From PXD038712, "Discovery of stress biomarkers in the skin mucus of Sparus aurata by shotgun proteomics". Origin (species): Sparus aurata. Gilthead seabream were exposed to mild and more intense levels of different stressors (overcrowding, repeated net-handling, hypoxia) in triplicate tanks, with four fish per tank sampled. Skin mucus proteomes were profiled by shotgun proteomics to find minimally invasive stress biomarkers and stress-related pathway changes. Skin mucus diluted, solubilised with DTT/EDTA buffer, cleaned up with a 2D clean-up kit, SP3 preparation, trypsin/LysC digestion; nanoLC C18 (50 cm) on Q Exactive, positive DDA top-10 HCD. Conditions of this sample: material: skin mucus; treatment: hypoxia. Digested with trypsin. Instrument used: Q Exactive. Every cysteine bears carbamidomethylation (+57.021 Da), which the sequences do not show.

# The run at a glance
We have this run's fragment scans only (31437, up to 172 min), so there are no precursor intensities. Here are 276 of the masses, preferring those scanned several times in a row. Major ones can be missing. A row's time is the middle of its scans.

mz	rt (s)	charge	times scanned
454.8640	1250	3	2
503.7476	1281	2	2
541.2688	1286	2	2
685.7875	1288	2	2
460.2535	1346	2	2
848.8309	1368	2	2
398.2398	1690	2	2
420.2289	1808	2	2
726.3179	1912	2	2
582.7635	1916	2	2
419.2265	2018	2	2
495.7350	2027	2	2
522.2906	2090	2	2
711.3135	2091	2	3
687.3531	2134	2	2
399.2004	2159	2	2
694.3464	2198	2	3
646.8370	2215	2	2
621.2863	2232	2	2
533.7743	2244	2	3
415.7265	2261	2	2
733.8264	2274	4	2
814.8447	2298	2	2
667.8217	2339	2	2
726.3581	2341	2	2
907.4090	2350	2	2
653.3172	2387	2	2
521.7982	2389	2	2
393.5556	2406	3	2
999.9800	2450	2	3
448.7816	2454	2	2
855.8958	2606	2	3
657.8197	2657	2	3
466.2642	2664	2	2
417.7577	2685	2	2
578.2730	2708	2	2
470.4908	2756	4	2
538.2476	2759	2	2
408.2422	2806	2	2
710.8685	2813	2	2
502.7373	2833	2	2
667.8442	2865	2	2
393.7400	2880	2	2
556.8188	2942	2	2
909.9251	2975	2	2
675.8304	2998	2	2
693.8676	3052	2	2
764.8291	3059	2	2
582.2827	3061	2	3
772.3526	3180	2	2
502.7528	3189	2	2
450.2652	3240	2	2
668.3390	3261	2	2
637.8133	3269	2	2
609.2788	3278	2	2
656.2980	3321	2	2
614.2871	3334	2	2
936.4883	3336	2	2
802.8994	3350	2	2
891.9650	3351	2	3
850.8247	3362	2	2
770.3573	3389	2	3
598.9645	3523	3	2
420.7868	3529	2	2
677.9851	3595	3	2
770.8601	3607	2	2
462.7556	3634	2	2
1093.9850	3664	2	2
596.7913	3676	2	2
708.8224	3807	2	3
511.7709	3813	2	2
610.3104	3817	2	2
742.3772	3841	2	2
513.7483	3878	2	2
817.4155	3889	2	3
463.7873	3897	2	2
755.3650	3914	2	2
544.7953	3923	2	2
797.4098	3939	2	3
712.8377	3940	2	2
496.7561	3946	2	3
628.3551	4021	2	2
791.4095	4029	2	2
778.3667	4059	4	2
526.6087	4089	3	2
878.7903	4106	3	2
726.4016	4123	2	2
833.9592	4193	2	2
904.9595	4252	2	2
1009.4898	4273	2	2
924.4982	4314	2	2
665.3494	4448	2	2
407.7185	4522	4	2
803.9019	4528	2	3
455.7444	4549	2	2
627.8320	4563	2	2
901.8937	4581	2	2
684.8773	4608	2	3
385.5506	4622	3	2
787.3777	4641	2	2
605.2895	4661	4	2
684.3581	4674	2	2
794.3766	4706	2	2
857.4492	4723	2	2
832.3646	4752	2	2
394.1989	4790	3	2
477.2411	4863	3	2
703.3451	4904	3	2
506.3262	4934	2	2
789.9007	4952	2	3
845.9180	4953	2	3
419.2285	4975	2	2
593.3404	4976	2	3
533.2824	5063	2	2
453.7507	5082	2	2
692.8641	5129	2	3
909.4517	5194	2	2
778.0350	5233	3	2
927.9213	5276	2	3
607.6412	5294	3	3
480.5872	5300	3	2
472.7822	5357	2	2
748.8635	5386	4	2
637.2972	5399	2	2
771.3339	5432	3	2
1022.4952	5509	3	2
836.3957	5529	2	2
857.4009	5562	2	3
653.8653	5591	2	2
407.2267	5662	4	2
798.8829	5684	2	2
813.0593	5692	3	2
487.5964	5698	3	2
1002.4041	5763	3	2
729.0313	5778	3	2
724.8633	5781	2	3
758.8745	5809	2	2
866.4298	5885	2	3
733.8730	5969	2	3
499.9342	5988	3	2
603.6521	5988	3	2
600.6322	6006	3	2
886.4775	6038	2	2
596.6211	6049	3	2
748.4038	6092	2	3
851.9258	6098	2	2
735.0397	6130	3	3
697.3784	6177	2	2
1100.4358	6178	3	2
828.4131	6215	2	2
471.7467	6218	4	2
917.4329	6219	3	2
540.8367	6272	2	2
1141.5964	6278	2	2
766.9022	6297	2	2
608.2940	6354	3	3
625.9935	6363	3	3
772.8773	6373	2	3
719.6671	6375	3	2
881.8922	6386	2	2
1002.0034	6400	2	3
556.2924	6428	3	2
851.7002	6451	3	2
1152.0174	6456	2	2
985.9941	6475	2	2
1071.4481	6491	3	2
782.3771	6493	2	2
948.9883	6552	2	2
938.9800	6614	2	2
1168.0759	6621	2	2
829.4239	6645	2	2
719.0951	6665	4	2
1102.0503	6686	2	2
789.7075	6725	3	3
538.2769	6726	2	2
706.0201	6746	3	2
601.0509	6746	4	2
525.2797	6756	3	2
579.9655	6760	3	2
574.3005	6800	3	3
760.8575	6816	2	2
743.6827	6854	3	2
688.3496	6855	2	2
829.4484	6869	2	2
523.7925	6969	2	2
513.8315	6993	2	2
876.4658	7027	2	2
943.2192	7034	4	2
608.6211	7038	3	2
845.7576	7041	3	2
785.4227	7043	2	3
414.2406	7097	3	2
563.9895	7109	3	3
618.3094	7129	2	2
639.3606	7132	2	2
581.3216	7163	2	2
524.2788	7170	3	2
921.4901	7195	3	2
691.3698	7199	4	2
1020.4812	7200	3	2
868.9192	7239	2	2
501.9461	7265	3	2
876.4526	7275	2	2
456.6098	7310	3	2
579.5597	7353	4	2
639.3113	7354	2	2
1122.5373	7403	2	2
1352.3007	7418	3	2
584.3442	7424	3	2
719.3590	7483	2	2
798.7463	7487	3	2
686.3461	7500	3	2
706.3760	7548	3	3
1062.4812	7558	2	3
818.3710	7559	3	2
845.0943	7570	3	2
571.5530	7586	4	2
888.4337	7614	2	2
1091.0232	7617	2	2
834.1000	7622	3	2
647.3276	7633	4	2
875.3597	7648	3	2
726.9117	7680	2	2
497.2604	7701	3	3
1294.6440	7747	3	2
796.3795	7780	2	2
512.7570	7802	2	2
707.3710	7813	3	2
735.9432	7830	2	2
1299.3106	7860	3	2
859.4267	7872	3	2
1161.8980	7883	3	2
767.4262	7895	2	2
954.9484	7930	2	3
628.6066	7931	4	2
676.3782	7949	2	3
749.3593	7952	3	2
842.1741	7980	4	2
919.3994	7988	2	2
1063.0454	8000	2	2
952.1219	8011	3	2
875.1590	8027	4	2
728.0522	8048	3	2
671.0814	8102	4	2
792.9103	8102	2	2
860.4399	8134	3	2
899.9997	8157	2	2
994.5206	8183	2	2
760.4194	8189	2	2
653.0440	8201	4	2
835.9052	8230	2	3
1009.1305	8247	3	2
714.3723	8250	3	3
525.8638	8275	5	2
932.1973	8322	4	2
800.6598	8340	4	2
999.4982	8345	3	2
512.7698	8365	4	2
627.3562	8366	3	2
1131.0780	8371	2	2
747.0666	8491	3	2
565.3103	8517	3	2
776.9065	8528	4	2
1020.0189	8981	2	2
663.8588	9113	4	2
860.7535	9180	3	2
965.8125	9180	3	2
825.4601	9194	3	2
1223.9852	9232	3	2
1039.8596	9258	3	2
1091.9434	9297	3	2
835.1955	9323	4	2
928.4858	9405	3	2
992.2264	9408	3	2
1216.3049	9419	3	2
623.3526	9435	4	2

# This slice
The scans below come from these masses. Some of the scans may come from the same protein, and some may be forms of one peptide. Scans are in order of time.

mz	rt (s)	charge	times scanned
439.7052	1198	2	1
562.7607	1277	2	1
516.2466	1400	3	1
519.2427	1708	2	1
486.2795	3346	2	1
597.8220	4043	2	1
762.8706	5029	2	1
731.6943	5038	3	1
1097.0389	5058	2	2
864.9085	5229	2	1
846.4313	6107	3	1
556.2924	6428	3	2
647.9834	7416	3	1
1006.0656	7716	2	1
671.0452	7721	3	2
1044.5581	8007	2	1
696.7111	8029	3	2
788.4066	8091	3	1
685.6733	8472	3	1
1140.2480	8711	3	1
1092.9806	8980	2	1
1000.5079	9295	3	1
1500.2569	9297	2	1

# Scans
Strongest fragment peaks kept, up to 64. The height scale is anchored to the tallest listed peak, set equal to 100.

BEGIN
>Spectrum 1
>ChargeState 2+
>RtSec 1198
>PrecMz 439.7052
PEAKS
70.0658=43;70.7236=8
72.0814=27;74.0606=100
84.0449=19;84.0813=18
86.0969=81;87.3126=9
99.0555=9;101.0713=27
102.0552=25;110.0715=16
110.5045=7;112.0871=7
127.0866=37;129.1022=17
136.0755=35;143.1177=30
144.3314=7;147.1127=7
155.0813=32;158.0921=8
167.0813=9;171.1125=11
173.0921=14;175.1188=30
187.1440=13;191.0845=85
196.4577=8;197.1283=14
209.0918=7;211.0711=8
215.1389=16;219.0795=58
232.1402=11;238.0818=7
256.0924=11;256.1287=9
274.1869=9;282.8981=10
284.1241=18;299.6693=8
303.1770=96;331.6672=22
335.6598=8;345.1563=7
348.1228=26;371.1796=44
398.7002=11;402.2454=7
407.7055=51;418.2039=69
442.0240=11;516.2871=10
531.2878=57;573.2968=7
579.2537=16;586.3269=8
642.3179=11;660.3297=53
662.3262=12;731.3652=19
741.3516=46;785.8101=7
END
Ion assignments: 84.04 E-H2O immonium, 86.10 L/I immonium, 102.06 E immonium, 112.09 R-NH3 immonium, 155.08 b2-CH4SO+, 158.09 y1-NH3+, 175.12 y1+, 191.08 a2+, 219.08 b2+, 232.14 y2+, 284.12 b3-CH4SO+, 303.18 y3+, 348.12 b3+, 407.71 precursor-CH4SO++, 418.20 y4+, 531.29 y5+, 642.32 y6-H2O+, 660.33 y6+, 731.37 y7+
Rank 1: M[+15.9949]AEIDAGR - firm
From: Lysozyme g (LOC115582423, A0A671VPZ8)

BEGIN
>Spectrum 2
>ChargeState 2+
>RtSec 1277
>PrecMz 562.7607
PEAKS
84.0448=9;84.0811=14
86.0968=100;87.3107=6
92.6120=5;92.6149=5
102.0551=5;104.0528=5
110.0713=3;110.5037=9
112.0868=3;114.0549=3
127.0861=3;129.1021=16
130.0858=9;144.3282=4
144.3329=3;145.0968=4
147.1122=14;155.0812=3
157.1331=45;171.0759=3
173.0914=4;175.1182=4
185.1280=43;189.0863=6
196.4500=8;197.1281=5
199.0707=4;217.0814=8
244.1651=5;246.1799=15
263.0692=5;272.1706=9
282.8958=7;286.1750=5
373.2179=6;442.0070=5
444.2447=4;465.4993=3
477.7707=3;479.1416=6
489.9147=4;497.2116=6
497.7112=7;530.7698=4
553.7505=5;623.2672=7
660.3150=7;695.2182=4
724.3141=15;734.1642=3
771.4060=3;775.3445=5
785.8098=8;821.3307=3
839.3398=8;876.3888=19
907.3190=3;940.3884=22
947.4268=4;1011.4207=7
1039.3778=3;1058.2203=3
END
Ion assignments: 84.08 K-NH3 immonium, 86.10 L/I immonium, 104.05 M immonium, 129.10 y1-H2O+, 130.09 y1-NH3+, 145.10 internal AT-CO, 147.11 y1+, 155.08 internal AT-H2O, 157.13 a2+, 173.09 internal AT, 185.13 b2+, 189.09 internal TD-CO, 199.07 internal TD-H2O, 217.08 internal TD, 246.18 y2+, 263.07 internal DM[+15.9949], 286.18 b3+, 444.24 y4-CH4SO+, 479.14 internal DTDM[+15.9949], 497.21 y9-H2O++, 497.71 y9-H2O++ isotope, 553.75 precursor-H2O++, 623.27 y5+, 660.32 y6-CH4SO+, 724.31 y6+, 775.34 y7-CH4SO+, 821.33 y7-H2O+, 839.34 y7+, 876.39 y8-CH4SO+, 940.39 y8+, 947.43 y9-CH4SO+, 1011.42 y9+
Rank 1: LATDTDM[+15.9949]DVK - firm
From: Protein phosphatase 2, regulatory subunit A, beta b (PPP2R1B, A0A671WJ40)

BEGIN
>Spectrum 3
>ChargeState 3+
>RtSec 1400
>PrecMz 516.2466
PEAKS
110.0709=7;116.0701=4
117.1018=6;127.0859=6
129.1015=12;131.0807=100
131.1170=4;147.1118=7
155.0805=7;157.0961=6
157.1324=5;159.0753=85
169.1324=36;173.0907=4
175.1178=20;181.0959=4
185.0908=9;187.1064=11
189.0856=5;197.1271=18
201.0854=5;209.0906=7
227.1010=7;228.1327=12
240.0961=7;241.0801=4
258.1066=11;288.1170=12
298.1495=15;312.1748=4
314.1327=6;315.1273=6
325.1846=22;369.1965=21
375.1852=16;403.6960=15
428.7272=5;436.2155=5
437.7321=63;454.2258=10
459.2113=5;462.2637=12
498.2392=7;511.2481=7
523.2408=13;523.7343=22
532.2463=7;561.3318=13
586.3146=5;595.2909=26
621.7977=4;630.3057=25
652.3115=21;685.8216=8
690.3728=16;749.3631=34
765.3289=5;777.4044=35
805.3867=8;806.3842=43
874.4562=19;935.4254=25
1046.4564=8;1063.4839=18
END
Ion assignments: 110.07 H immonium, 127.09 internal GP-CO, 131.08 a2+, 155.08 internal GP, 159.08 b2+, 169.13 internal PV-CO, 173.09 internal AE-CO, 175.12 y1+, 197.13 internal PV, 201.09 internal AE, 209.09 internal EP-H2O, 227.10 internal EP, 228.13 internal VQ, 240.10 internal QE-H2O, 258.11 internal QE, 288.12 b3+, 298.15 y5++, 312.17 y2+, 315.13 internal QEG, 325.18 internal PVQ, 369.20 y3+, 375.19 y7++, 403.70 y8++, 454.23 internal EPVQ, 459.21 y9-H2O++, 498.24 y4+, 511.25 internal PVQEG, 523.24 y10-H2O++, 523.73 y10-NH3++, 532.25 y10++, 595.29 y5+, 621.80 y12-NH3++, 630.31 y12++, 652.31 y6+, 685.82 y13-H2O++, 749.36 y7+, 806.38 y8+, 935.43 y9+, 1046.46 y10-NH3+, 1063.48 y10+
Rank 1: SAEPVQEGPGPEGHR - firm
From: Coronin (CORO7, A0A671Y994)

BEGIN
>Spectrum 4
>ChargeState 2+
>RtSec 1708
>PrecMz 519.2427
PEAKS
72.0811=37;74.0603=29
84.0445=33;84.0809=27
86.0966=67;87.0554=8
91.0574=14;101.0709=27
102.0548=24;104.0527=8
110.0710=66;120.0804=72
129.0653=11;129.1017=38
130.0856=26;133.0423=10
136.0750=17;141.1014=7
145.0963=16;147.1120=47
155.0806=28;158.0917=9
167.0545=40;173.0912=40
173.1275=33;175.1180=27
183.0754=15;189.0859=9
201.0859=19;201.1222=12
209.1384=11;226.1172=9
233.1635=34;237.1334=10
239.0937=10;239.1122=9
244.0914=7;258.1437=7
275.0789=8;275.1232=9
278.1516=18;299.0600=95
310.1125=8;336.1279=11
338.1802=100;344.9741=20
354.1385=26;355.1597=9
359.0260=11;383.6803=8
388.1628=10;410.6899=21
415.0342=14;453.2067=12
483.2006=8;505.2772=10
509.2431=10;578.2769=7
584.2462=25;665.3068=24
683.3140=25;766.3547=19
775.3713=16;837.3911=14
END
Ion assignments: 74.06 T immonium, 84.04 E-H2O immonium, 84.08 K-NH3 immonium, 86.10 L/I immonium, 87.06 N immonium, 102.05 a1+, 104.05 M immonium, 129.10 y1-H2O+, 130.09 y1-NH3+, 133.04 C(cam) immonium, 147.11 y1+, 173.09 a2+, 183.08 b2-H2O+, 201.09 b2+, 278.15 y2+, 355.16 b4-H2O+, 383.68 y6++, 388.16 internal CNL, 410.69 y7-NH3++, 505.28 y4+, 665.31 y5+, 766.35 y6+, 837.39 y7+
Rank 1: EAATCNLMK - firm
From: Protein phosphatase 2, regulatory subunit A, beta b (PPP2R1B, A0A671WJ40)
Further peaks fit a co-eluting peptide: DTHVMDYR (2+), giving 175.12 y1+, 338.18 y2+, 354.14 b3+, 453.21 b4+, 584.25 b5+, 683.31 y5+

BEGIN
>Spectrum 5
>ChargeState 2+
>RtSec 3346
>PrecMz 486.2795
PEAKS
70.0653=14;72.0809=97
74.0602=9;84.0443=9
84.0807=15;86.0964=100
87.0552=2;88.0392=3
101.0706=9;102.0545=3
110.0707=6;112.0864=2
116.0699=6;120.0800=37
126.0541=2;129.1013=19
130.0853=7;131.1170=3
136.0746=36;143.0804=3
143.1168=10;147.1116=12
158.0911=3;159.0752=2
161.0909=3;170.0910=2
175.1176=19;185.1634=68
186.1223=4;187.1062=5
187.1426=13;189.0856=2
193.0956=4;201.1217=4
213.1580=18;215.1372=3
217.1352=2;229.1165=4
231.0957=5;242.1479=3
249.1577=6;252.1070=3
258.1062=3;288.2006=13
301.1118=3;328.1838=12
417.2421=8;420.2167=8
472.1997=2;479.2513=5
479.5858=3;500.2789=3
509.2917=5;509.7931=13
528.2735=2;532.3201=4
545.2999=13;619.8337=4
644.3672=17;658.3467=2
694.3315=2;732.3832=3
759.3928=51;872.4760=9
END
Ion assignments: 72.08 V immonium, 84.04 E-H2O immonium, 86.10 L/I immonium, 88.04 D immonium, 101.07 Q immonium, 102.05 E immonium, 112.09 R-NH3 immonium, 158.09 y1-NH3+, 175.12 y1+, 185.16 a2+, 201.12 internal LD-CO, 213.16 b2+, 229.12 internal LD, 258.11 internal QE, 288.20 y2+, 328.18 b3+, 417.24 y3+, 472.20 internal DVQE, 528.27 y4-NH3+, 545.30 y4+, 644.37 y5+, 759.39 y6+, 872.48 y7+
Rank 1: VLDVQEIR - firm
From: Signal transducer and activator of transcription (stat6, A0A671XTV0)

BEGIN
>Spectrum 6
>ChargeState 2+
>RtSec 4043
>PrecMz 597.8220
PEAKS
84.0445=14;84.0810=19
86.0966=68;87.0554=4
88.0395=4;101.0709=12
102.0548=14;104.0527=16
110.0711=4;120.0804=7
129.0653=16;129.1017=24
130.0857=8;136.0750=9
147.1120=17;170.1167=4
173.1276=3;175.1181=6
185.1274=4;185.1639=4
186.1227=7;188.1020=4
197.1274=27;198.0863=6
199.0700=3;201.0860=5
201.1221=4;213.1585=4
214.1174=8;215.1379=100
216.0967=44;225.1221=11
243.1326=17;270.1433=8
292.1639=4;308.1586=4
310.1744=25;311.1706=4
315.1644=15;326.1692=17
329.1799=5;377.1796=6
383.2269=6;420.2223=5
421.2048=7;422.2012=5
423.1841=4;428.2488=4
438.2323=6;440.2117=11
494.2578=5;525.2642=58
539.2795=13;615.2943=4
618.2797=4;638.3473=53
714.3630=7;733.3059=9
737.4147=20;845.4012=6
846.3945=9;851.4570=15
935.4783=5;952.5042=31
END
Ion assignments: 84.04 E-H2O immonium, 84.08 K-NH3 immonium, 86.10 L/I immonium, 87.06 N immonium, 101.07 Q immonium, 102.05 a1+, 129.10 y1-H2O+, 130.09 y1-NH3+, 136.08 Y immonium, 147.11 y1+, 173.13 internal IS-CO, 185.16 internal VI-CO, 186.12 internal NV-CO, 188.10 internal TN-CO, 198.09 internal TN-H2O, 201.12 internal IS, 213.16 internal VI, 214.12 internal NV, 215.14 a2+, 216.10 internal TN, 225.12 b2-H2O+, 243.13 b2+, 292.16 y2-H2O+, 310.17 y2+, 311.17 internal ITN-H2O, 315.16 internal TNV, 326.17 b3-H2O+, 329.18 internal ITN, 420.22 y3-H2O+, 421.20 y3-NH3+, 428.25 internal ITNV, 438.23 y3+, 440.21 b4-H2O+, 525.26 y4+, 539.28 b5-H2O+, 638.35 y5+, 737.41 y6+, 851.46 y7+, 935.48 y8-NH3+, 952.50 y8+
Rank 1: EITNVISQYK - firm
From: Tumor susceptibility 101a (tsg101a, A0A671Y0A4)
Further peaks fit a co-eluting peptide: KIEEDVMVLDDQNNK (3+), giving 615.29 b5+, 618.28 y5+, 714.36 b6+, 733.31 y6+, 845.40 b7+, 846.39 y7+

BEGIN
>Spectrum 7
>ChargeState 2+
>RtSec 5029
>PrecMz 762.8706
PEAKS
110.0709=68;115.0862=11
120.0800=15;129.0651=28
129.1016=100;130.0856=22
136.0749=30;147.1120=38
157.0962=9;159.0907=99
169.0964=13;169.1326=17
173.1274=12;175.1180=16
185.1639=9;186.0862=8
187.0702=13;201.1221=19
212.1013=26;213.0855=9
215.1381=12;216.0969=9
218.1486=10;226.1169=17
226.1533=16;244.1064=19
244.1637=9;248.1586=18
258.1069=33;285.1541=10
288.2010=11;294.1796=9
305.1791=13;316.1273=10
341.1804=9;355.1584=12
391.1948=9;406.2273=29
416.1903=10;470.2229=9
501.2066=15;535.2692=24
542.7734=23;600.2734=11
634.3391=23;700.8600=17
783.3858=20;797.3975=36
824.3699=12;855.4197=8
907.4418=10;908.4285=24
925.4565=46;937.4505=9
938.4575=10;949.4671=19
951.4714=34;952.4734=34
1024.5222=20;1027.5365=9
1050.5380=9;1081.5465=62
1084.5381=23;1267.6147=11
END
Ion assignments: 129.07 b2+, 129.10 y1-H2O+, 130.09 y1-NH3+, 136.07 Y immonium, 147.11 y1+, 157.10 internal GV, 159.09 W immonium, 187.07 internal GE, 201.12 y2-NH3+, 218.15 y2+, 244.11 internal WG, 258.11 b3+, 285.15 internal GVQ, 305.18 y3+, 316.13 internal EW, 391.19 internal VQY, 406.23 y4+, 501.21 b5+, 535.27 y5+, 600.27 b6+, 634.34 y6+, 797.40 y7+, 907.44 y8-H2O+, 908.43 y8-NH3+, 925.46 y8+, 1024.52 y9+, 1081.55 y10+, 1267.61 y11+
Rank 1: AGEWGVQYVETSAK - firm
From: small monomeric GTPase (LOC115577097, A0A671X4P7)

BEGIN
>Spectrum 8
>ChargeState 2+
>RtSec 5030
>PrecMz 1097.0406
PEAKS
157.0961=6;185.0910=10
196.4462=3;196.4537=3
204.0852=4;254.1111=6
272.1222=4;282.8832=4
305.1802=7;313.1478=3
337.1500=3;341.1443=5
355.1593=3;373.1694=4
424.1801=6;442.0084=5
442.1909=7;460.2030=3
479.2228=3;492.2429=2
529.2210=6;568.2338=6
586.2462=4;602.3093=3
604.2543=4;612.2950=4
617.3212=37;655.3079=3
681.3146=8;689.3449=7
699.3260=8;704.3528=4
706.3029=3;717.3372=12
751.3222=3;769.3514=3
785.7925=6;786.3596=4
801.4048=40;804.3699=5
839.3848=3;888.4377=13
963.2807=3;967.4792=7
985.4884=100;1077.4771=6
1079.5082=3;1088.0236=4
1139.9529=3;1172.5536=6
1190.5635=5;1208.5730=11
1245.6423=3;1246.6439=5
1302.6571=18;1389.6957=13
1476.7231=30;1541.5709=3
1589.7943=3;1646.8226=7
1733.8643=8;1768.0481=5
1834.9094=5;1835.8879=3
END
Ion assignments: 157.10 a2+, 185.09 b2+, 254.11 b3-H2O+, 272.12 b3+, 305.18 y3+, 313.15 internal PSQ, 341.14 b4-H2O+, 373.17 internal PSST, 442.19 b5-H2O+, 460.20 b5+, 529.22 b6-H2O+, 586.25 b7-H2O+, 604.25 b7+, 617.32 y6+, 689.34 a8+, 699.33 b8-H2O+, 704.35 y7+, 717.34 b8+, 786.36 b9-H2O+, 801.40 y8+, 804.37 b9+, 888.44 y9+, 967.48 y10-H2O+, 985.49 y10+, 1077.48 b12-H2O+, 1088.02 precursor-H2O++, 1190.56 b13-H2O+, 1208.57 b13+, 1245.64 y12+, 1302.66 y13+, 1389.70 y14+, 1476.72 y15+, 1589.79 y16+, 1646.82 y17+, 1733.86 y18+, 1834.91 y19+
Rank 1: SPSSTSGLSSGFLPSPSPSQSAK - firm
From: Coronin (CORO7, A0A671Y994)

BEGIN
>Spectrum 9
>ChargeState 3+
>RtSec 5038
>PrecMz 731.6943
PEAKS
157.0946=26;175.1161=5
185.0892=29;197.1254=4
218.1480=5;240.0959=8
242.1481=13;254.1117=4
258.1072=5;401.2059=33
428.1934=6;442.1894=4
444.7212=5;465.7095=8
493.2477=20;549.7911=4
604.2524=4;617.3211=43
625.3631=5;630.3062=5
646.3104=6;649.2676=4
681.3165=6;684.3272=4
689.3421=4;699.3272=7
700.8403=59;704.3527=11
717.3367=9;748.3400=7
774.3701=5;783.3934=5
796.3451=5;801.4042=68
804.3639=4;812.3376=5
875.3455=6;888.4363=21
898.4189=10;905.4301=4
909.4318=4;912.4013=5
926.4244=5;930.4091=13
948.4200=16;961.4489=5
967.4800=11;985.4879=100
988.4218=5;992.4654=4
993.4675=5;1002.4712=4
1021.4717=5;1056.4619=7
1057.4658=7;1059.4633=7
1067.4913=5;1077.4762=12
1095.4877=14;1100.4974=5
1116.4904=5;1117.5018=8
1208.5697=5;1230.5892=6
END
Same neutral mass as scan 8, at another charge and at about the same time. The peaks in common include scan 8's b8+, b9+, b13+, y6+, y7+, y8+, y9+ and y10+.
Ion assignments: 157.09 a2+, 185.09 b2+, 218.15 y2+, 254.11 b3-H2O+, 401.21 y8++, 442.19 b5-H2O+, 444.72 y9++, 493.25 y10++, 549.79 y11++, 604.25 b7+, 617.32 y6+, 689.34 a8+, 699.33 b8-H2O+, 704.35 y7+, 717.34 b8+, 783.39 y8-H2O+, 801.40 y8+, 804.36 b9+, 888.44 y9+, 930.41 b11-H2O+, 948.42 b11+, 967.48 y10-H2O+, 985.49 y10+, 1067.49 a12+, 1077.48 b12-H2O+, 1095.49 b12+, 1208.57 b13+
Rank 1: SPSSTSGLSSGFLPSPSPSQSAK - firm
From: Coronin (CORO7, A0A671Y994)

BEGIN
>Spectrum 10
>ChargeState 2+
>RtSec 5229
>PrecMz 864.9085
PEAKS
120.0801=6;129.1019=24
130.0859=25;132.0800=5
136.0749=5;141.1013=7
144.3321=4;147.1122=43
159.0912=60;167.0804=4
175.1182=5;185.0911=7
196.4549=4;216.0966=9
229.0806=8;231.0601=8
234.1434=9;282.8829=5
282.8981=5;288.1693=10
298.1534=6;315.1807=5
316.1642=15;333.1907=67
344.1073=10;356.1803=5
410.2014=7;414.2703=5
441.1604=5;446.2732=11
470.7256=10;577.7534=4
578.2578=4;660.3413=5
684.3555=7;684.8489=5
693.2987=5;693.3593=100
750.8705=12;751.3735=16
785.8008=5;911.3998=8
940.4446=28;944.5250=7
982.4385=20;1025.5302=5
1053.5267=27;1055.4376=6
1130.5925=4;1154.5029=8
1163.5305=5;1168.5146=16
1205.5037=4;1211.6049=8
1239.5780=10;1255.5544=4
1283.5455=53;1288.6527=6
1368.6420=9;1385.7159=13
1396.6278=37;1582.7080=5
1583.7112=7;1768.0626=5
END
Ion assignments: 129.10 y1-H2O+, 130.09 y1-NH3+, 147.11 y1+, 159.09 W immonium, 167.08 internal PS-H2O, 185.09 internal PS, 229.08 b2+, 231.06 internal DD, 315.18 y2-H2O+, 316.16 y2-NH3+, 333.19 y2+, 344.11 b3+, 441.16 b4+, 446.27 y3+, 577.75 b11++, 578.26 b11++ isotope, 684.36 y12-H2O++, 684.85 y12-NH3++, 693.36 y12++, 750.87 y13++, 751.37 y13++ isotope, 944.53 y7+, 1055.44 b10+, 1130.59 y9+, 1154.50 b11+, 1255.55 a12+, 1283.55 b12+, 1288.65 y11+, 1368.64 a13+, 1385.72 y12+, 1396.63 b13+, 1582.71 b14+, 1583.71 b14+ isotope
Rank 1: [+42.0106]-ADDPSAADRNVEIWK - good
From: Eukaryotic peptide chain release factor subunit 1 (ETF1, A0A671U9C0)

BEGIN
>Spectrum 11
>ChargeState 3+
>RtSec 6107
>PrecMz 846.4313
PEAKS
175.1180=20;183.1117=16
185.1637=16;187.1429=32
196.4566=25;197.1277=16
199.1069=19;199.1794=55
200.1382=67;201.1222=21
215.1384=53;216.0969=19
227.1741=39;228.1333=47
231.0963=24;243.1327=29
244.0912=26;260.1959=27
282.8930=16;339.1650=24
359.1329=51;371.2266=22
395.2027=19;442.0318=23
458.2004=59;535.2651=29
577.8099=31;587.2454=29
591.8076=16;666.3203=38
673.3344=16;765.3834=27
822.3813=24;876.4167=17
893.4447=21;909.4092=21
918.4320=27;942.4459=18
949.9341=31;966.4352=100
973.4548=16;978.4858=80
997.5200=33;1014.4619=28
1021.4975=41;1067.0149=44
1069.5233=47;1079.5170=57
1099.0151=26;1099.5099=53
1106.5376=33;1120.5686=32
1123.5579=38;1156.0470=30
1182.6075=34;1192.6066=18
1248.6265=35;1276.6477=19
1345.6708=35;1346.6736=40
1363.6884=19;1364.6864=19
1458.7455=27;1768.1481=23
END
Ion assignments: 199.18 a2+, 200.14 y2-H2O+, 201.12 y2-NH3+, 227.17 b2+, 371.23 internal IIGS, 535.27 b9++, 591.81 b10++, 673.33 b11++, 822.38 y8+, 893.44 b16-NH3++, 909.41 y9+, 966.44 y10+, 1069.52 b9+, 1079.52 y11+, 1156.05 y21++, 1182.61 b10+, 1192.61 y12+, 1345.67 b11+, 1346.67 b11+ isotope, 1458.75 b12+
Rank 1: LLVNEDDRNIYIIGSSSDVSEAK - good
From: RING-type E3 ubiquitin transferase (si:busm1-163l24.3, A0A671W2G1)

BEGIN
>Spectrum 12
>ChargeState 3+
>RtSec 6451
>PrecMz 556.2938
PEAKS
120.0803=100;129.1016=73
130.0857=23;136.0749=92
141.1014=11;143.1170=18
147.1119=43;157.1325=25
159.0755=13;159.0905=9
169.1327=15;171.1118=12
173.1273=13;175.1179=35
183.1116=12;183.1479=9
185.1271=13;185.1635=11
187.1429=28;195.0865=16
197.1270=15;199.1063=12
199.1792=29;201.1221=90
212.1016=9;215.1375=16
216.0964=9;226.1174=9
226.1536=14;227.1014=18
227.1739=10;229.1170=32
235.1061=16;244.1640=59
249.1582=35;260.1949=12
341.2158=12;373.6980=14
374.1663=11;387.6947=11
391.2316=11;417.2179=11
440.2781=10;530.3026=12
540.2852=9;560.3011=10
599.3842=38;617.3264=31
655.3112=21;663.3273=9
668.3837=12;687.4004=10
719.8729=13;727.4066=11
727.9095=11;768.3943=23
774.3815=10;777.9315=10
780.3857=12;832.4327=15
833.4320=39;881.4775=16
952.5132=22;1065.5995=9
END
Ion assignments: 120.08 F immonium, 129.10 y1-H2O+, 130.09 y1-NH3+, 136.07 Y immonium, 147.11 y1+, 201.12 a2+, 212.10 b4++, 226.15 y2-H2O+, 229.12 b2+, 244.16 y2+, 374.17 internal PEF, 387.69 b7++, 391.23 y3+, 617.33 y5+, 719.87 y12++, 774.38 b7+, 780.39 y6+
Rank 1: DIGHITHLYPEFPK - firm
From: Signal transducer and activator of transcription (stat6, A0A671XTV0)

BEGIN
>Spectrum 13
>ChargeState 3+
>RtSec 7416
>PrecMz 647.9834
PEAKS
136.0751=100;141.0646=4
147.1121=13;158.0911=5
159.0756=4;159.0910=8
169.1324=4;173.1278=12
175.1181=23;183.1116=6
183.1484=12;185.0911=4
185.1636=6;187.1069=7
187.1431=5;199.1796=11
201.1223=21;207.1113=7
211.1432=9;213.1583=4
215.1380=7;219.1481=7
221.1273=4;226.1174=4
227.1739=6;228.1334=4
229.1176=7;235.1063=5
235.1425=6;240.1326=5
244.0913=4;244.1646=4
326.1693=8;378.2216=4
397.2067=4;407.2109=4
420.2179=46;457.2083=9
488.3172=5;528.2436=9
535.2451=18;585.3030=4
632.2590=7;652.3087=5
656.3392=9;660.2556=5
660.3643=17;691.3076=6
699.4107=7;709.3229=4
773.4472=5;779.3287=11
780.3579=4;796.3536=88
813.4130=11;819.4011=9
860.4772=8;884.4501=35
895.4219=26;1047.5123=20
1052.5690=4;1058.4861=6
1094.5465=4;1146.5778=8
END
Ion assignments: 136.08 Y immonium, 158.09 y1-NH3+, 175.12 y1+, 183.15 internal PL-CO, 201.12 a2+, 207.11 internal AY-CO, 211.14 internal PL, 229.12 b2+, 235.11 internal AY, 407.21 b7++, 420.22 y4+, 457.21 internal PLMD, 528.24 internal PLMDA, 535.25 y5+, 632.26 y6-NH3+, 691.31 internal PLMDAY, 779.33 y7-NH3+, 796.35 y7+, 813.41 b7+, 884.45 b8+, 895.42 y8+, 1047.51 b9+, 1058.49 y9+, 1146.58 b10+
Rank 1: DLKPLMDAYVFNDGSTR - firm
From: Tumor susceptibility 101a (tsg101a, A0A671Y0A4)

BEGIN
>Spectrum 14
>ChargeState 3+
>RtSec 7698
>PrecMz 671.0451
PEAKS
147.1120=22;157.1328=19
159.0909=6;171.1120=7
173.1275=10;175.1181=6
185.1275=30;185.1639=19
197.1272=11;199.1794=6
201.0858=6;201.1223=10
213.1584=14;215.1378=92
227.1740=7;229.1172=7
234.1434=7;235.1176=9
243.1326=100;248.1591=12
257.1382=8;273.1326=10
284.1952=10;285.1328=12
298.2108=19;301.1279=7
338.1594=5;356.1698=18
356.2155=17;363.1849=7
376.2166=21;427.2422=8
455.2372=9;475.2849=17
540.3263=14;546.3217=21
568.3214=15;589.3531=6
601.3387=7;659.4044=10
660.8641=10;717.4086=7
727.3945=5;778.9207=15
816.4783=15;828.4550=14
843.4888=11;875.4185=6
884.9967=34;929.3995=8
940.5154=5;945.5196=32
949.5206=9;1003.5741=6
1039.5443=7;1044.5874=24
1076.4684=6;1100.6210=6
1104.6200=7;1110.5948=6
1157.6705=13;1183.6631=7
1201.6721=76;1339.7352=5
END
Ion assignments: 147.11 y1+, 157.13 internal LA-CO, 171.11 internal VA, 185.13 internal LA, 185.16 internal LV-CO, 199.18 internal LL-CO, 213.16 internal LV, 215.14 a2+, 227.17 internal LL, 235.12 internal HP, 243.13 b2+, 248.16 y2+, 257.14 internal FH-CO, 284.20 internal LVA, 285.13 internal FH, 298.21 internal LLA, 356.17 internal AFH, 356.22 b3+, 376.22 y4+, 455.24 internal VAFH, 475.28 y5+, 546.32 y6+, 601.34 y13++, 659.40 y7+, 660.86 y14-H2O++, 778.92 y16++, 828.46 y17++, 885.00 y18++, 940.52 y19-H2O++, 949.52 y19++, 1003.57 y11+, 1104.62 y12+, 1183.66 y13-H2O+, 1201.67 y13+
Rank 1: LELVAFHPTSSGLLAVGATK - firm
From: Coronin (CORO7, A0A671Y994)

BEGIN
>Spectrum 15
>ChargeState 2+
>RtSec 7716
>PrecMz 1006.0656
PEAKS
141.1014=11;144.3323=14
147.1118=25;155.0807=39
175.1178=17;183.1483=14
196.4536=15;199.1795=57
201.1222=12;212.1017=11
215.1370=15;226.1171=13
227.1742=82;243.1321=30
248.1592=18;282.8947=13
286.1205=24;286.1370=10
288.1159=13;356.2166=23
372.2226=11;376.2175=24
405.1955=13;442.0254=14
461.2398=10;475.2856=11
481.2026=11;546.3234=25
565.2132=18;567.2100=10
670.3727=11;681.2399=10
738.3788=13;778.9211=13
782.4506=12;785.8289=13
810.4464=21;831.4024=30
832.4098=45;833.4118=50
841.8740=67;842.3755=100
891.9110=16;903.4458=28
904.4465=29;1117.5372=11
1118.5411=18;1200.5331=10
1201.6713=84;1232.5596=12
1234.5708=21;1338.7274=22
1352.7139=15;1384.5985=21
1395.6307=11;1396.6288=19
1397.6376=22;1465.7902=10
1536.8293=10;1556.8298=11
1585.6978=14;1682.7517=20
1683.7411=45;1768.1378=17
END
The same neutral mass as scan 14, at another charge and at about the same time. The peaks in common include that scan's b3+, y1+, y2+, y4+, y5+, y6+, y13+ and y16++.
Ion assignments: 147.11 y1+, 215.14 a2+, 243.13 b2+, 248.16 y2+, 286.14 internal PTS, 356.22 b3+, 376.22 y4+, 475.29 y5+, 546.32 y6+, 778.92 y16++, 782.45 a7+, 810.45 b7+, 1201.67 y13+, 1338.73 y14+, 1352.71 b13+, 1465.79 b14+, 1536.83 b15+, 1556.83 y16+
Rank 1: LELVAFHPTSSGLLAVGATK - firm
From: Coronin (CORO7, A0A671Y994)

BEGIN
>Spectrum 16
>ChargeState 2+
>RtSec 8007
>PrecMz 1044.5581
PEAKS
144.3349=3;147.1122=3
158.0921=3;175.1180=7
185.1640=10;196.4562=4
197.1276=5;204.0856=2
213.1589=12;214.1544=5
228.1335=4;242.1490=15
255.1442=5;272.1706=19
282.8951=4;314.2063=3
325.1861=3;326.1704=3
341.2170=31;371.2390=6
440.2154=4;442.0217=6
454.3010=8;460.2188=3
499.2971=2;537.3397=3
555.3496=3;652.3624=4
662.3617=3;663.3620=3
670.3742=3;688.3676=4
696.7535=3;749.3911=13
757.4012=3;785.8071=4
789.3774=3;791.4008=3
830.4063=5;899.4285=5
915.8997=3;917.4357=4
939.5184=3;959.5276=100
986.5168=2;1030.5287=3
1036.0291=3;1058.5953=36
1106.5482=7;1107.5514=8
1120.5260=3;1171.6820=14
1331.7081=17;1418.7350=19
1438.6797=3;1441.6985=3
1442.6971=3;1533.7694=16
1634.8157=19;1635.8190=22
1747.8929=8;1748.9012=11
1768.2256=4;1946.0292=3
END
Ion assignments: 158.09 y1-NH3+, 175.12 y1+, 185.16 a2+, 197.13 internal VP, 213.16 b2+, 214.15 internal LQ-CO, 228.13 internal QV, 242.15 internal LQ, 255.14 y2-NH3+, 272.17 y2+, 325.19 internal QVP, 341.22 b3+, 371.24 y3+, 454.30 b4+, 460.22 internal SCIV, 499.30 y4+, 537.34 b5-H2O+, 555.35 b5+, 652.36 b6-H2O+, 662.36 y5+, 670.37 b6+, 688.37 internal PISYQV, 749.39 y6+, 757.40 b7+, 899.43 b8-H2O+, 917.44 b8+, 959.53 y8+, 986.52 y17-NH3++, 1030.53 b9+, 1058.60 y9+, 1171.68 y10+, 1331.71 y11+, 1418.74 y12+, 1533.77 y13+, 1634.82 y14+, 1635.82 y14+ isotope, 1747.89 y15+, 1748.90 y15+ isotope
Rank 1: VLQLTDSCIVPISYQVPR - firm
From: Coronin (CORO7, A0A671Y994)

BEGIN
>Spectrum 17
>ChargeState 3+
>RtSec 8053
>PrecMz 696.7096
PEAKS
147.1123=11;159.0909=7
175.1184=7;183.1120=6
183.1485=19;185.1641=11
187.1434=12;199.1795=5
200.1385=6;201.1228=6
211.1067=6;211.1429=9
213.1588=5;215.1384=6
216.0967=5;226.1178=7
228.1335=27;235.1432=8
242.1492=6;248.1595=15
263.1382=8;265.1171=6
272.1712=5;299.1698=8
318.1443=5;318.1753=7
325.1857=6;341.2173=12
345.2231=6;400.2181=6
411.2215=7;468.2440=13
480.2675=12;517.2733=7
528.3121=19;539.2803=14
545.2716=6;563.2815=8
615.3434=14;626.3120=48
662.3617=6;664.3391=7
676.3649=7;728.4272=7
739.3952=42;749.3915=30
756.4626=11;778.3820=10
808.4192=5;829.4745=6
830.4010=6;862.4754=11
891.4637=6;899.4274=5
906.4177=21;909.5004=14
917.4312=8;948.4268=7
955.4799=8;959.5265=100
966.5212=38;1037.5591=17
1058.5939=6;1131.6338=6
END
The same neutral mass as scan 16, at another charge. Shared peaks include that scan's b3+, b8+, y1+, y2+, y5+, y6+, y8+ and y9+.
Ion assignments: 175.12 y1+, 185.16 a2+, 213.16 b2+, 272.17 y2+, 325.19 internal QVP, 341.22 b3+, 480.27 y8++, 662.36 y5+, 739.40 b7-H2O+, 749.39 y6+, 862.48 y7+, 899.43 b8-H2O+, 917.43 b8+, 959.53 y8+, 1058.59 y9+
Rank 1: VLQLTDSCIVPISYQVPR - firm
From: Coronin (CORO7, A0A671Y994)
Further peaks fit a co-eluting peptide: DKPSYDEIFYTLSPINGK (3+), giving 147.11 y1+, 318.18 y3+, 528.31 y5+, 615.34 y6+, 728.43 y7+, 829.47 y8+, 948.43 b8+

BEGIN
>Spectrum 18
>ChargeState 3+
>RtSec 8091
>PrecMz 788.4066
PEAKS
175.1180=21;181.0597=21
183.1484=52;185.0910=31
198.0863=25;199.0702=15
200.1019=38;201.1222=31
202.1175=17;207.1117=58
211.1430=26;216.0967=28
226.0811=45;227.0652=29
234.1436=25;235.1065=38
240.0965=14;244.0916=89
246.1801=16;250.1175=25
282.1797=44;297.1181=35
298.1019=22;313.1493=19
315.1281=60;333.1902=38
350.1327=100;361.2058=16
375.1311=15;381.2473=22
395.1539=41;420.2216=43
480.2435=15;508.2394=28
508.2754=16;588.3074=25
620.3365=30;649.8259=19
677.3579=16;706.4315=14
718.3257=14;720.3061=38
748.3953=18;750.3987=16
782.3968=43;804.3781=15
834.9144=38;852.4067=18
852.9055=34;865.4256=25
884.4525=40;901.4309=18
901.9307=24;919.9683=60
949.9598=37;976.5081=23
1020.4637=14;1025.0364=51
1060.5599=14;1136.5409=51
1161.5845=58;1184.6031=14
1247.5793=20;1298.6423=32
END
Ion assignments: 183.15 internal PL-CO, 201.12 internal SL, 211.14 internal PL, 216.10 a2+, 226.08 b2-H2O+, 227.07 b2-NH3+, 244.09 b2+, 282.18 internal APL, 297.12 b3-H2O+, 298.10 b3-NH3+, 315.13 b3+, 333.19 y2+, 381.25 internal PLAV, 395.15 b4-NH3+, 420.22 y3+, 508.24 b5-NH3+, 620.34 y5+, 649.83 y11++, 677.36 b7-H2O+, 748.40 y6+, 782.40 precursor-H2O+++, 834.91 y14++, 884.45 y15++, 919.97 y16++, 976.51 y17++, 1025.04 y18++, 1060.56 y19++, 1161.58 y10+, 1184.60 b11-H2O+, 1298.64 y11+
Rank 1: QDAPLAVLEQHGDQLQSLSWK - firm
From: Coronin (CORO7, A0A671Y994)

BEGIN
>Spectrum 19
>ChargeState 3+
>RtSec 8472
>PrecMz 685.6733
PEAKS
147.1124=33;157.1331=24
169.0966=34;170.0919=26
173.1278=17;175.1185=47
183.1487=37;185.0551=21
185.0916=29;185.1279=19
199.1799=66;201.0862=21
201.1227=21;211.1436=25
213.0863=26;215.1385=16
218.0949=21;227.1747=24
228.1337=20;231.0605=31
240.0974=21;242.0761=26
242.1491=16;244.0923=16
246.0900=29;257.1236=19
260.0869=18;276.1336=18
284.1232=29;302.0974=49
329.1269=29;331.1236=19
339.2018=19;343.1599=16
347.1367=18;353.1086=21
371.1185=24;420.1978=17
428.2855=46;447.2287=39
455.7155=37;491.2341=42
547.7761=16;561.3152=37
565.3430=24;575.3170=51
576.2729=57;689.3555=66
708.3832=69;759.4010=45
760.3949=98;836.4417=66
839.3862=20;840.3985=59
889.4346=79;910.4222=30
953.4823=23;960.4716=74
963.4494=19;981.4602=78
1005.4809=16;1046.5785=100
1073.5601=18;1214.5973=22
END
Ion assignments: 175.12 y1+, 218.09 a2+, 246.09 b2+, 329.13 b3-H2O+, 347.14 b3+, 561.32 y5+, 708.38 y6+, 836.44 y7+, 1046.58 y9+
Rank 1: NMTMFQQQPLQFGVMVR - good
From: Signal transducer and activator of transcription (stat6, A0A671XTV0)
Further peaks fit a co-eluting peptide: PSSAGPSSPAAALAEALENSAR (3+), giving 185.09 b2+, 343.16 b4+, 447.23 y4+, 576.27 y5+, 689.36 y6+, 760.39 y7+, 839.39 b10+, 889.43 y8+, 910.42 b11+, 960.47 y9+, 981.46 b12+, 1073.56 y10+

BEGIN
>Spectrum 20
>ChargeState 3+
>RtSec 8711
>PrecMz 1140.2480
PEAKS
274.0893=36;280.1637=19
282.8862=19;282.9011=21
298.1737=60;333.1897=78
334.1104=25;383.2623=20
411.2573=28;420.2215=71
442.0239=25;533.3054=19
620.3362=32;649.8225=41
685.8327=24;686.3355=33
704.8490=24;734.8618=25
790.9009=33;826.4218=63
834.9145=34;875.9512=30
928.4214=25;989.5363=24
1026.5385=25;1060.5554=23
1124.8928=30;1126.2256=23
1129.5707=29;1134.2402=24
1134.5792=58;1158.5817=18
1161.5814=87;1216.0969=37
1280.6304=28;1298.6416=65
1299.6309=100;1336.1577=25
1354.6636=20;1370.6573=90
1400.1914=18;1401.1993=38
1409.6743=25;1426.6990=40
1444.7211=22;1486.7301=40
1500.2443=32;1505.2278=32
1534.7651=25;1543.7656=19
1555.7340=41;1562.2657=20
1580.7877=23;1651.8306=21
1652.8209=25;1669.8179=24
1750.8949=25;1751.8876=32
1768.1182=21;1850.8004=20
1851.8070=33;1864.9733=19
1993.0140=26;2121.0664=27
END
Against scan 18, the neutral mass is about 1055.52 Da heavier. Shared peaks include that scan's y2+, y3+, y5+, y10+, y11+, y11++, y14++ and y19++. Shifted by that mass: that scan's b2+ to 1299.63 (b11+ here), b3+ to 1370.66 (b12+ here).
Ion assignments: 280.16 b3-H2O+, 298.17 b3+, 333.19 y2+, 383.26 a4+, 411.26 b4+, 420.22 y3+, 533.31 y4+, 620.34 y5+, 649.82 y11++, 685.83 b12++, 686.34 b12++ isotope, 704.85 y12-H2O++, 790.90 b14++, 826.42 b15++, 834.91 y14++, 875.95 b16++, 989.54 y8+, 1060.56 y19++, 1129.57 b20++, 1134.24 precursor-H2O+++, 1134.58 precursor-NH3+++, 1161.58 y10+, 1280.63 y11-H2O+, 1298.64 y11+, 1299.63 b11+, 1336.16 b24++, 1370.66 b12+, 1400.19 b25++, 1409.67 y12-NH3+, 1426.70 y12+, 1500.24 b27++, 1534.77 b28-H2O++, 1543.77 b28++, 1555.73 y13+, 1580.79 b14+, 1651.83 b15+, 1652.82 b15+ isotope, 1750.89 b16+, 1751.89 b16+ isotope, 1993.01 b18+, 2121.07 b19+
Rank 1: SPLLWDTSRQDAPLAVLEQHGDQLQSLSWK - firm
From: Coronin (CORO7, A0A671Y994)

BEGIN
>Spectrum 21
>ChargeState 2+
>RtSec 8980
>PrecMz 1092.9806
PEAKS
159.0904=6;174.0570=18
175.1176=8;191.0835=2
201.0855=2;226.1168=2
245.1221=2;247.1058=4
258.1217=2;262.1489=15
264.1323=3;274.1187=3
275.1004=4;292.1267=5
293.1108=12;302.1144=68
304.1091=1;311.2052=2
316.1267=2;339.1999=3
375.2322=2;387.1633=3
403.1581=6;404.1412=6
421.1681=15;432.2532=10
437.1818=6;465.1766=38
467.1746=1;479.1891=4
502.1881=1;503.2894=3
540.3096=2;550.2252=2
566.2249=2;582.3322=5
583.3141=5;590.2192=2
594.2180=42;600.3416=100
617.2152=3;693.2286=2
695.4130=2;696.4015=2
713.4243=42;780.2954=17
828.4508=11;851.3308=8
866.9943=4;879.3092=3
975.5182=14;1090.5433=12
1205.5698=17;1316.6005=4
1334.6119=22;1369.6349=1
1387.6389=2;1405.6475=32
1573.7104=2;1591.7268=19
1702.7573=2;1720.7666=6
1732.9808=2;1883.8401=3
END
Ion assignments: 159.09 W immonium, 174.06 b1+, 175.12 y1+, 201.09 internal AE, 226.12 internal PAG, 245.12 y2-NH3+, 258.12 internal WA, 262.15 y2+, 264.13 internal QY-CO, 274.12 a2+, 275.10 internal YE-H2O, 292.13 internal QY, 293.11 internal YE, 302.11 b2+, 316.13 internal EW, 339.20 internal LPAG, 375.23 y3+, 387.16 internal EWA, 403.16 internal QYE-H2O, 421.17 internal QYE, 432.25 y4+, 437.18 a3+, 465.18 b3+, 479.19 internal YEW, 502.19 internal WAED, 503.29 y5+, 550.23 internal YEWA, 566.22 a4+, 582.33 y6-H2O+, 583.31 y6-NH3+, 594.22 b4+, 600.34 y6+, 695.41 y7-H2O+, 696.40 y7-NH3+, 713.42 y7+, 780.30 b5+, 828.45 y8+, 851.33 b6+, 975.52 y9+, 1090.54 y10+, 1205.57 y11+, 1316.60 y12-H2O+, 1334.61 y12+, 1387.64 y13-H2O+, 1405.65 y13+, 1573.71 y14-H2O+, 1591.73 y14+, 1702.76 y15-H2O+, 1720.77 y15+, 1883.84 y16+
Rank 1: [+42.0106]-MQYEWAEDDFDLPAGLSR - firm
From: Grass carp reovirus (GCRV)-induced gene 2i (A0A671XFE0)

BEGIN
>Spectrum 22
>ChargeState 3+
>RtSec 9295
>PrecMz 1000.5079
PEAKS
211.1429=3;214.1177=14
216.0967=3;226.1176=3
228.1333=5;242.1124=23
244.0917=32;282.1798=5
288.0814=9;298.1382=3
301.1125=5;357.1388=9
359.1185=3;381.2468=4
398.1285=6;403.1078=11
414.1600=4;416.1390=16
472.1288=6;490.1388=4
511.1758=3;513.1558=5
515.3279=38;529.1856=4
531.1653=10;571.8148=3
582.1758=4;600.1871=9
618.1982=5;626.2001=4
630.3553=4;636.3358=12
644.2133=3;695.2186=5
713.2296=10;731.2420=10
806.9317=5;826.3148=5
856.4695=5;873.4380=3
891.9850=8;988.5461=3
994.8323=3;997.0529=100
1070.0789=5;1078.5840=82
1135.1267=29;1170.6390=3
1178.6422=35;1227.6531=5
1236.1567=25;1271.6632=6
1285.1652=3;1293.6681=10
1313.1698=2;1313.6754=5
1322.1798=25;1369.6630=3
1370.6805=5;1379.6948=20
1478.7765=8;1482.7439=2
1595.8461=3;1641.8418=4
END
Ion assignments: 211.14 internal PI, 214.12 a3+, 216.10 internal NE-CO, 228.13 internal VQ, 242.11 b3+, 244.09 internal NE, 282.18 internal PIA, 288.08 internal DGD, 301.11 internal GADG, 357.14 b4+, 359.12 internal NED, 381.25 internal PIAV, 403.11 internal DGDD, 414.16 b5+, 511.18 b6-H2O+, 515.33 y4+, 529.19 b6+, 571.81 y9++, 626.20 b7-H2O+, 630.36 y5+, 636.34 y10++, 644.21 b7+, 713.23 b8-H2O+, 731.24 b8+, 806.93 y13++, 826.31 b9-H2O+, 856.47 y14++, 873.44 y7+, 891.99 y15++, 988.55 y17-NH3++, 994.83 precursor-NH3+++, 997.05 y17++, 1070.08 y18-NH3++, 1078.58 y18++, 1135.13 y19++, 1178.64 y20++, 1236.16 y21++, 1271.66 y10+, 1285.17 y22-NH3++, 1293.67 y22++, 1313.17 y23-H2O++, 1313.68 y23-NH3++, 1322.18 y23++, 1369.66 y11-NH3+, 1370.68 y24-H2O++, 1379.69 y24++, 1482.74 y12-NH3+
Rank 1: [+42.0106]-AGADGDDSLYPIAVLIDELRNEDVQLR - firm
From: Protein phosphatase 2, regulatory subunit A, beta b (PPP2R1B, A0A671WJ40)

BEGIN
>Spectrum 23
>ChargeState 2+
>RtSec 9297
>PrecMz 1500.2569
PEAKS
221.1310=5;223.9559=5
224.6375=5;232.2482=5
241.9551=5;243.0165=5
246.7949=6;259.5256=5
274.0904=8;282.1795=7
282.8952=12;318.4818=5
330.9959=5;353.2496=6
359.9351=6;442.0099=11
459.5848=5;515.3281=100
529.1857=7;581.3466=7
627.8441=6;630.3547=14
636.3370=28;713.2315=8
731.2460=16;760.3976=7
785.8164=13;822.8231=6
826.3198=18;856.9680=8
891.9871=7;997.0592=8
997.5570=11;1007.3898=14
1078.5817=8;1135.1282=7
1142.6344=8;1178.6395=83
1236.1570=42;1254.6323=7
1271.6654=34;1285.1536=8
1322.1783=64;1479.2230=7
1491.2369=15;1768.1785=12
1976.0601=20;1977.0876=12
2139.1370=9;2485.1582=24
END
Same neutral mass as scan 22, at another charge and at about the same time. Recurring here: scan 22's y10+, y15++, y17++, y18++, y19++, y20++, y21++ and y23++.
Ion assignments: 282.18 internal PIA, 515.33 y4+, 529.19 b6+, 630.35 y5+, 713.23 b8-H2O+, 731.25 b8+, 826.32 b9-H2O+, 891.99 y15++, 997.06 y17++, 997.56 y17++ isotope, 1007.39 b10+, 1078.58 y18++, 1135.13 y19++, 1142.63 y9+, 1178.64 y20++, 1236.16 y21++, 1254.63 y10-NH3+, 1271.67 y10+, 1285.15 y22-NH3++, 1322.18 y23++, 1491.24 precursor-H2O++, 1976.06 y17-NH3+, 2139.14 y18-NH3+, 2485.16 b23+
Rank 1: [+42.0106]-AGADGDDSLYPIAVLIDELRNEDVQLR - good
From: Protein phosphatase 2, regulatory subunit A, beta b (PPP2R1B, A0A671WJ40)

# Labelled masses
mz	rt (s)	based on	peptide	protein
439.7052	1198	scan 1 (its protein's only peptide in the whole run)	M[+15.9949]AEIDAGR	Lysozyme g (A0A671VPZ8) (rests on one peptide)
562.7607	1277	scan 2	LATDTDM[+15.9949]DVK	PPP2R1B
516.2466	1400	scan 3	SAEPVQEGPGPEGHR	CORO7
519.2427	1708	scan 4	EAATCNLMK	PPP2R1B
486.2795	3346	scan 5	VLDVQEIR	stat6
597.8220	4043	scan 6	EITNVISQYK	tsg101a
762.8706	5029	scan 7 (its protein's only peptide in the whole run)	AGEWGVQYVETSAK	small monomeric GTPase (A0A671X4P7) (rests on one peptide)
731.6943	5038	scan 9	SPSSTSGLSSGFLPSPSPSQSAK	CORO7
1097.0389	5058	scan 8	SPSSTSGLSSGFLPSPSPSQSAK	CORO7
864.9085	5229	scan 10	[+42.0106]-ADDPSAADRNVEIWK	ETF1
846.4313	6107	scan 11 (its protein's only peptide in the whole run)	LLVNEDDRNIYIIGSSSDVSEAK	si:busm1-163l24.3 (rests on one peptide)
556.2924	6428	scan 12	DIGHITHLYPEFPK	stat6
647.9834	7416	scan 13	DLKPLMDAYVFNDGSTR	tsg101a
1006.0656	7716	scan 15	LELVAFHPTSSGLLAVGATK	CORO7
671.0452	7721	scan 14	LELVAFHPTSSGLLAVGATK	CORO7
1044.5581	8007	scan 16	VLQLTDSCIVPISYQVPR	CORO7
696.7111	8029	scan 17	VLQLTDSCIVPISYQVPR	CORO7
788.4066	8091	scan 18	QDAPLAVLEQHGDQLQSLSWK	CORO7
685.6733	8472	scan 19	NMTMFQQQPLQFGVMVR	stat6
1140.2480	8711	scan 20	SPLLWDTSRQDAPLAVLEQHGDQLQSLSWK	CORO7
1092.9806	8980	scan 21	[+42.0106]-MQYEWAEDDFDLPAGLSR	Grass carp reovirus (GCRV)-induced gene 2i (A0A671XFE0)
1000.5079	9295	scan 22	[+42.0106]-AGADGDDSLYPIAVLIDELRNEDVQLR	PPP2R1B
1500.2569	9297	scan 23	[+42.0106]-AGADGDDSLYPIAVLIDELRNEDVQLR	PPP2R1B

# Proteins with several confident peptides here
- Scans 2, 4, 22 and 23: 3 peptides of Protein phosphatase 2, regulatory subunit A, beta b (PPP2R1B, A0A671WJ40). These scans cover residues 2-28, 460-468 and 567-576 of its 589 residues.
- Scans 3, 8, 9, 14, 15, 16, 17, 18 and 20: 6 peptides of Coronin (CORO7, A0A671Y994). These scans cover residues 131-180, 332-349, 443-465 and 673-687 of its 930 residues.
- Scans 5, 12 and 19: 3 peptides of Signal transducer and activator of transcription (stat6, A0A671XTV0). These scans cover residues 92-108, 153-160 and 630-643 of its 759 residues.
- Scans 6 and 13: 2 peptides of Tumor susceptibility 101a (tsg101a, A0A671Y0A4). These scans cover residues 25-51 of its 390 residues.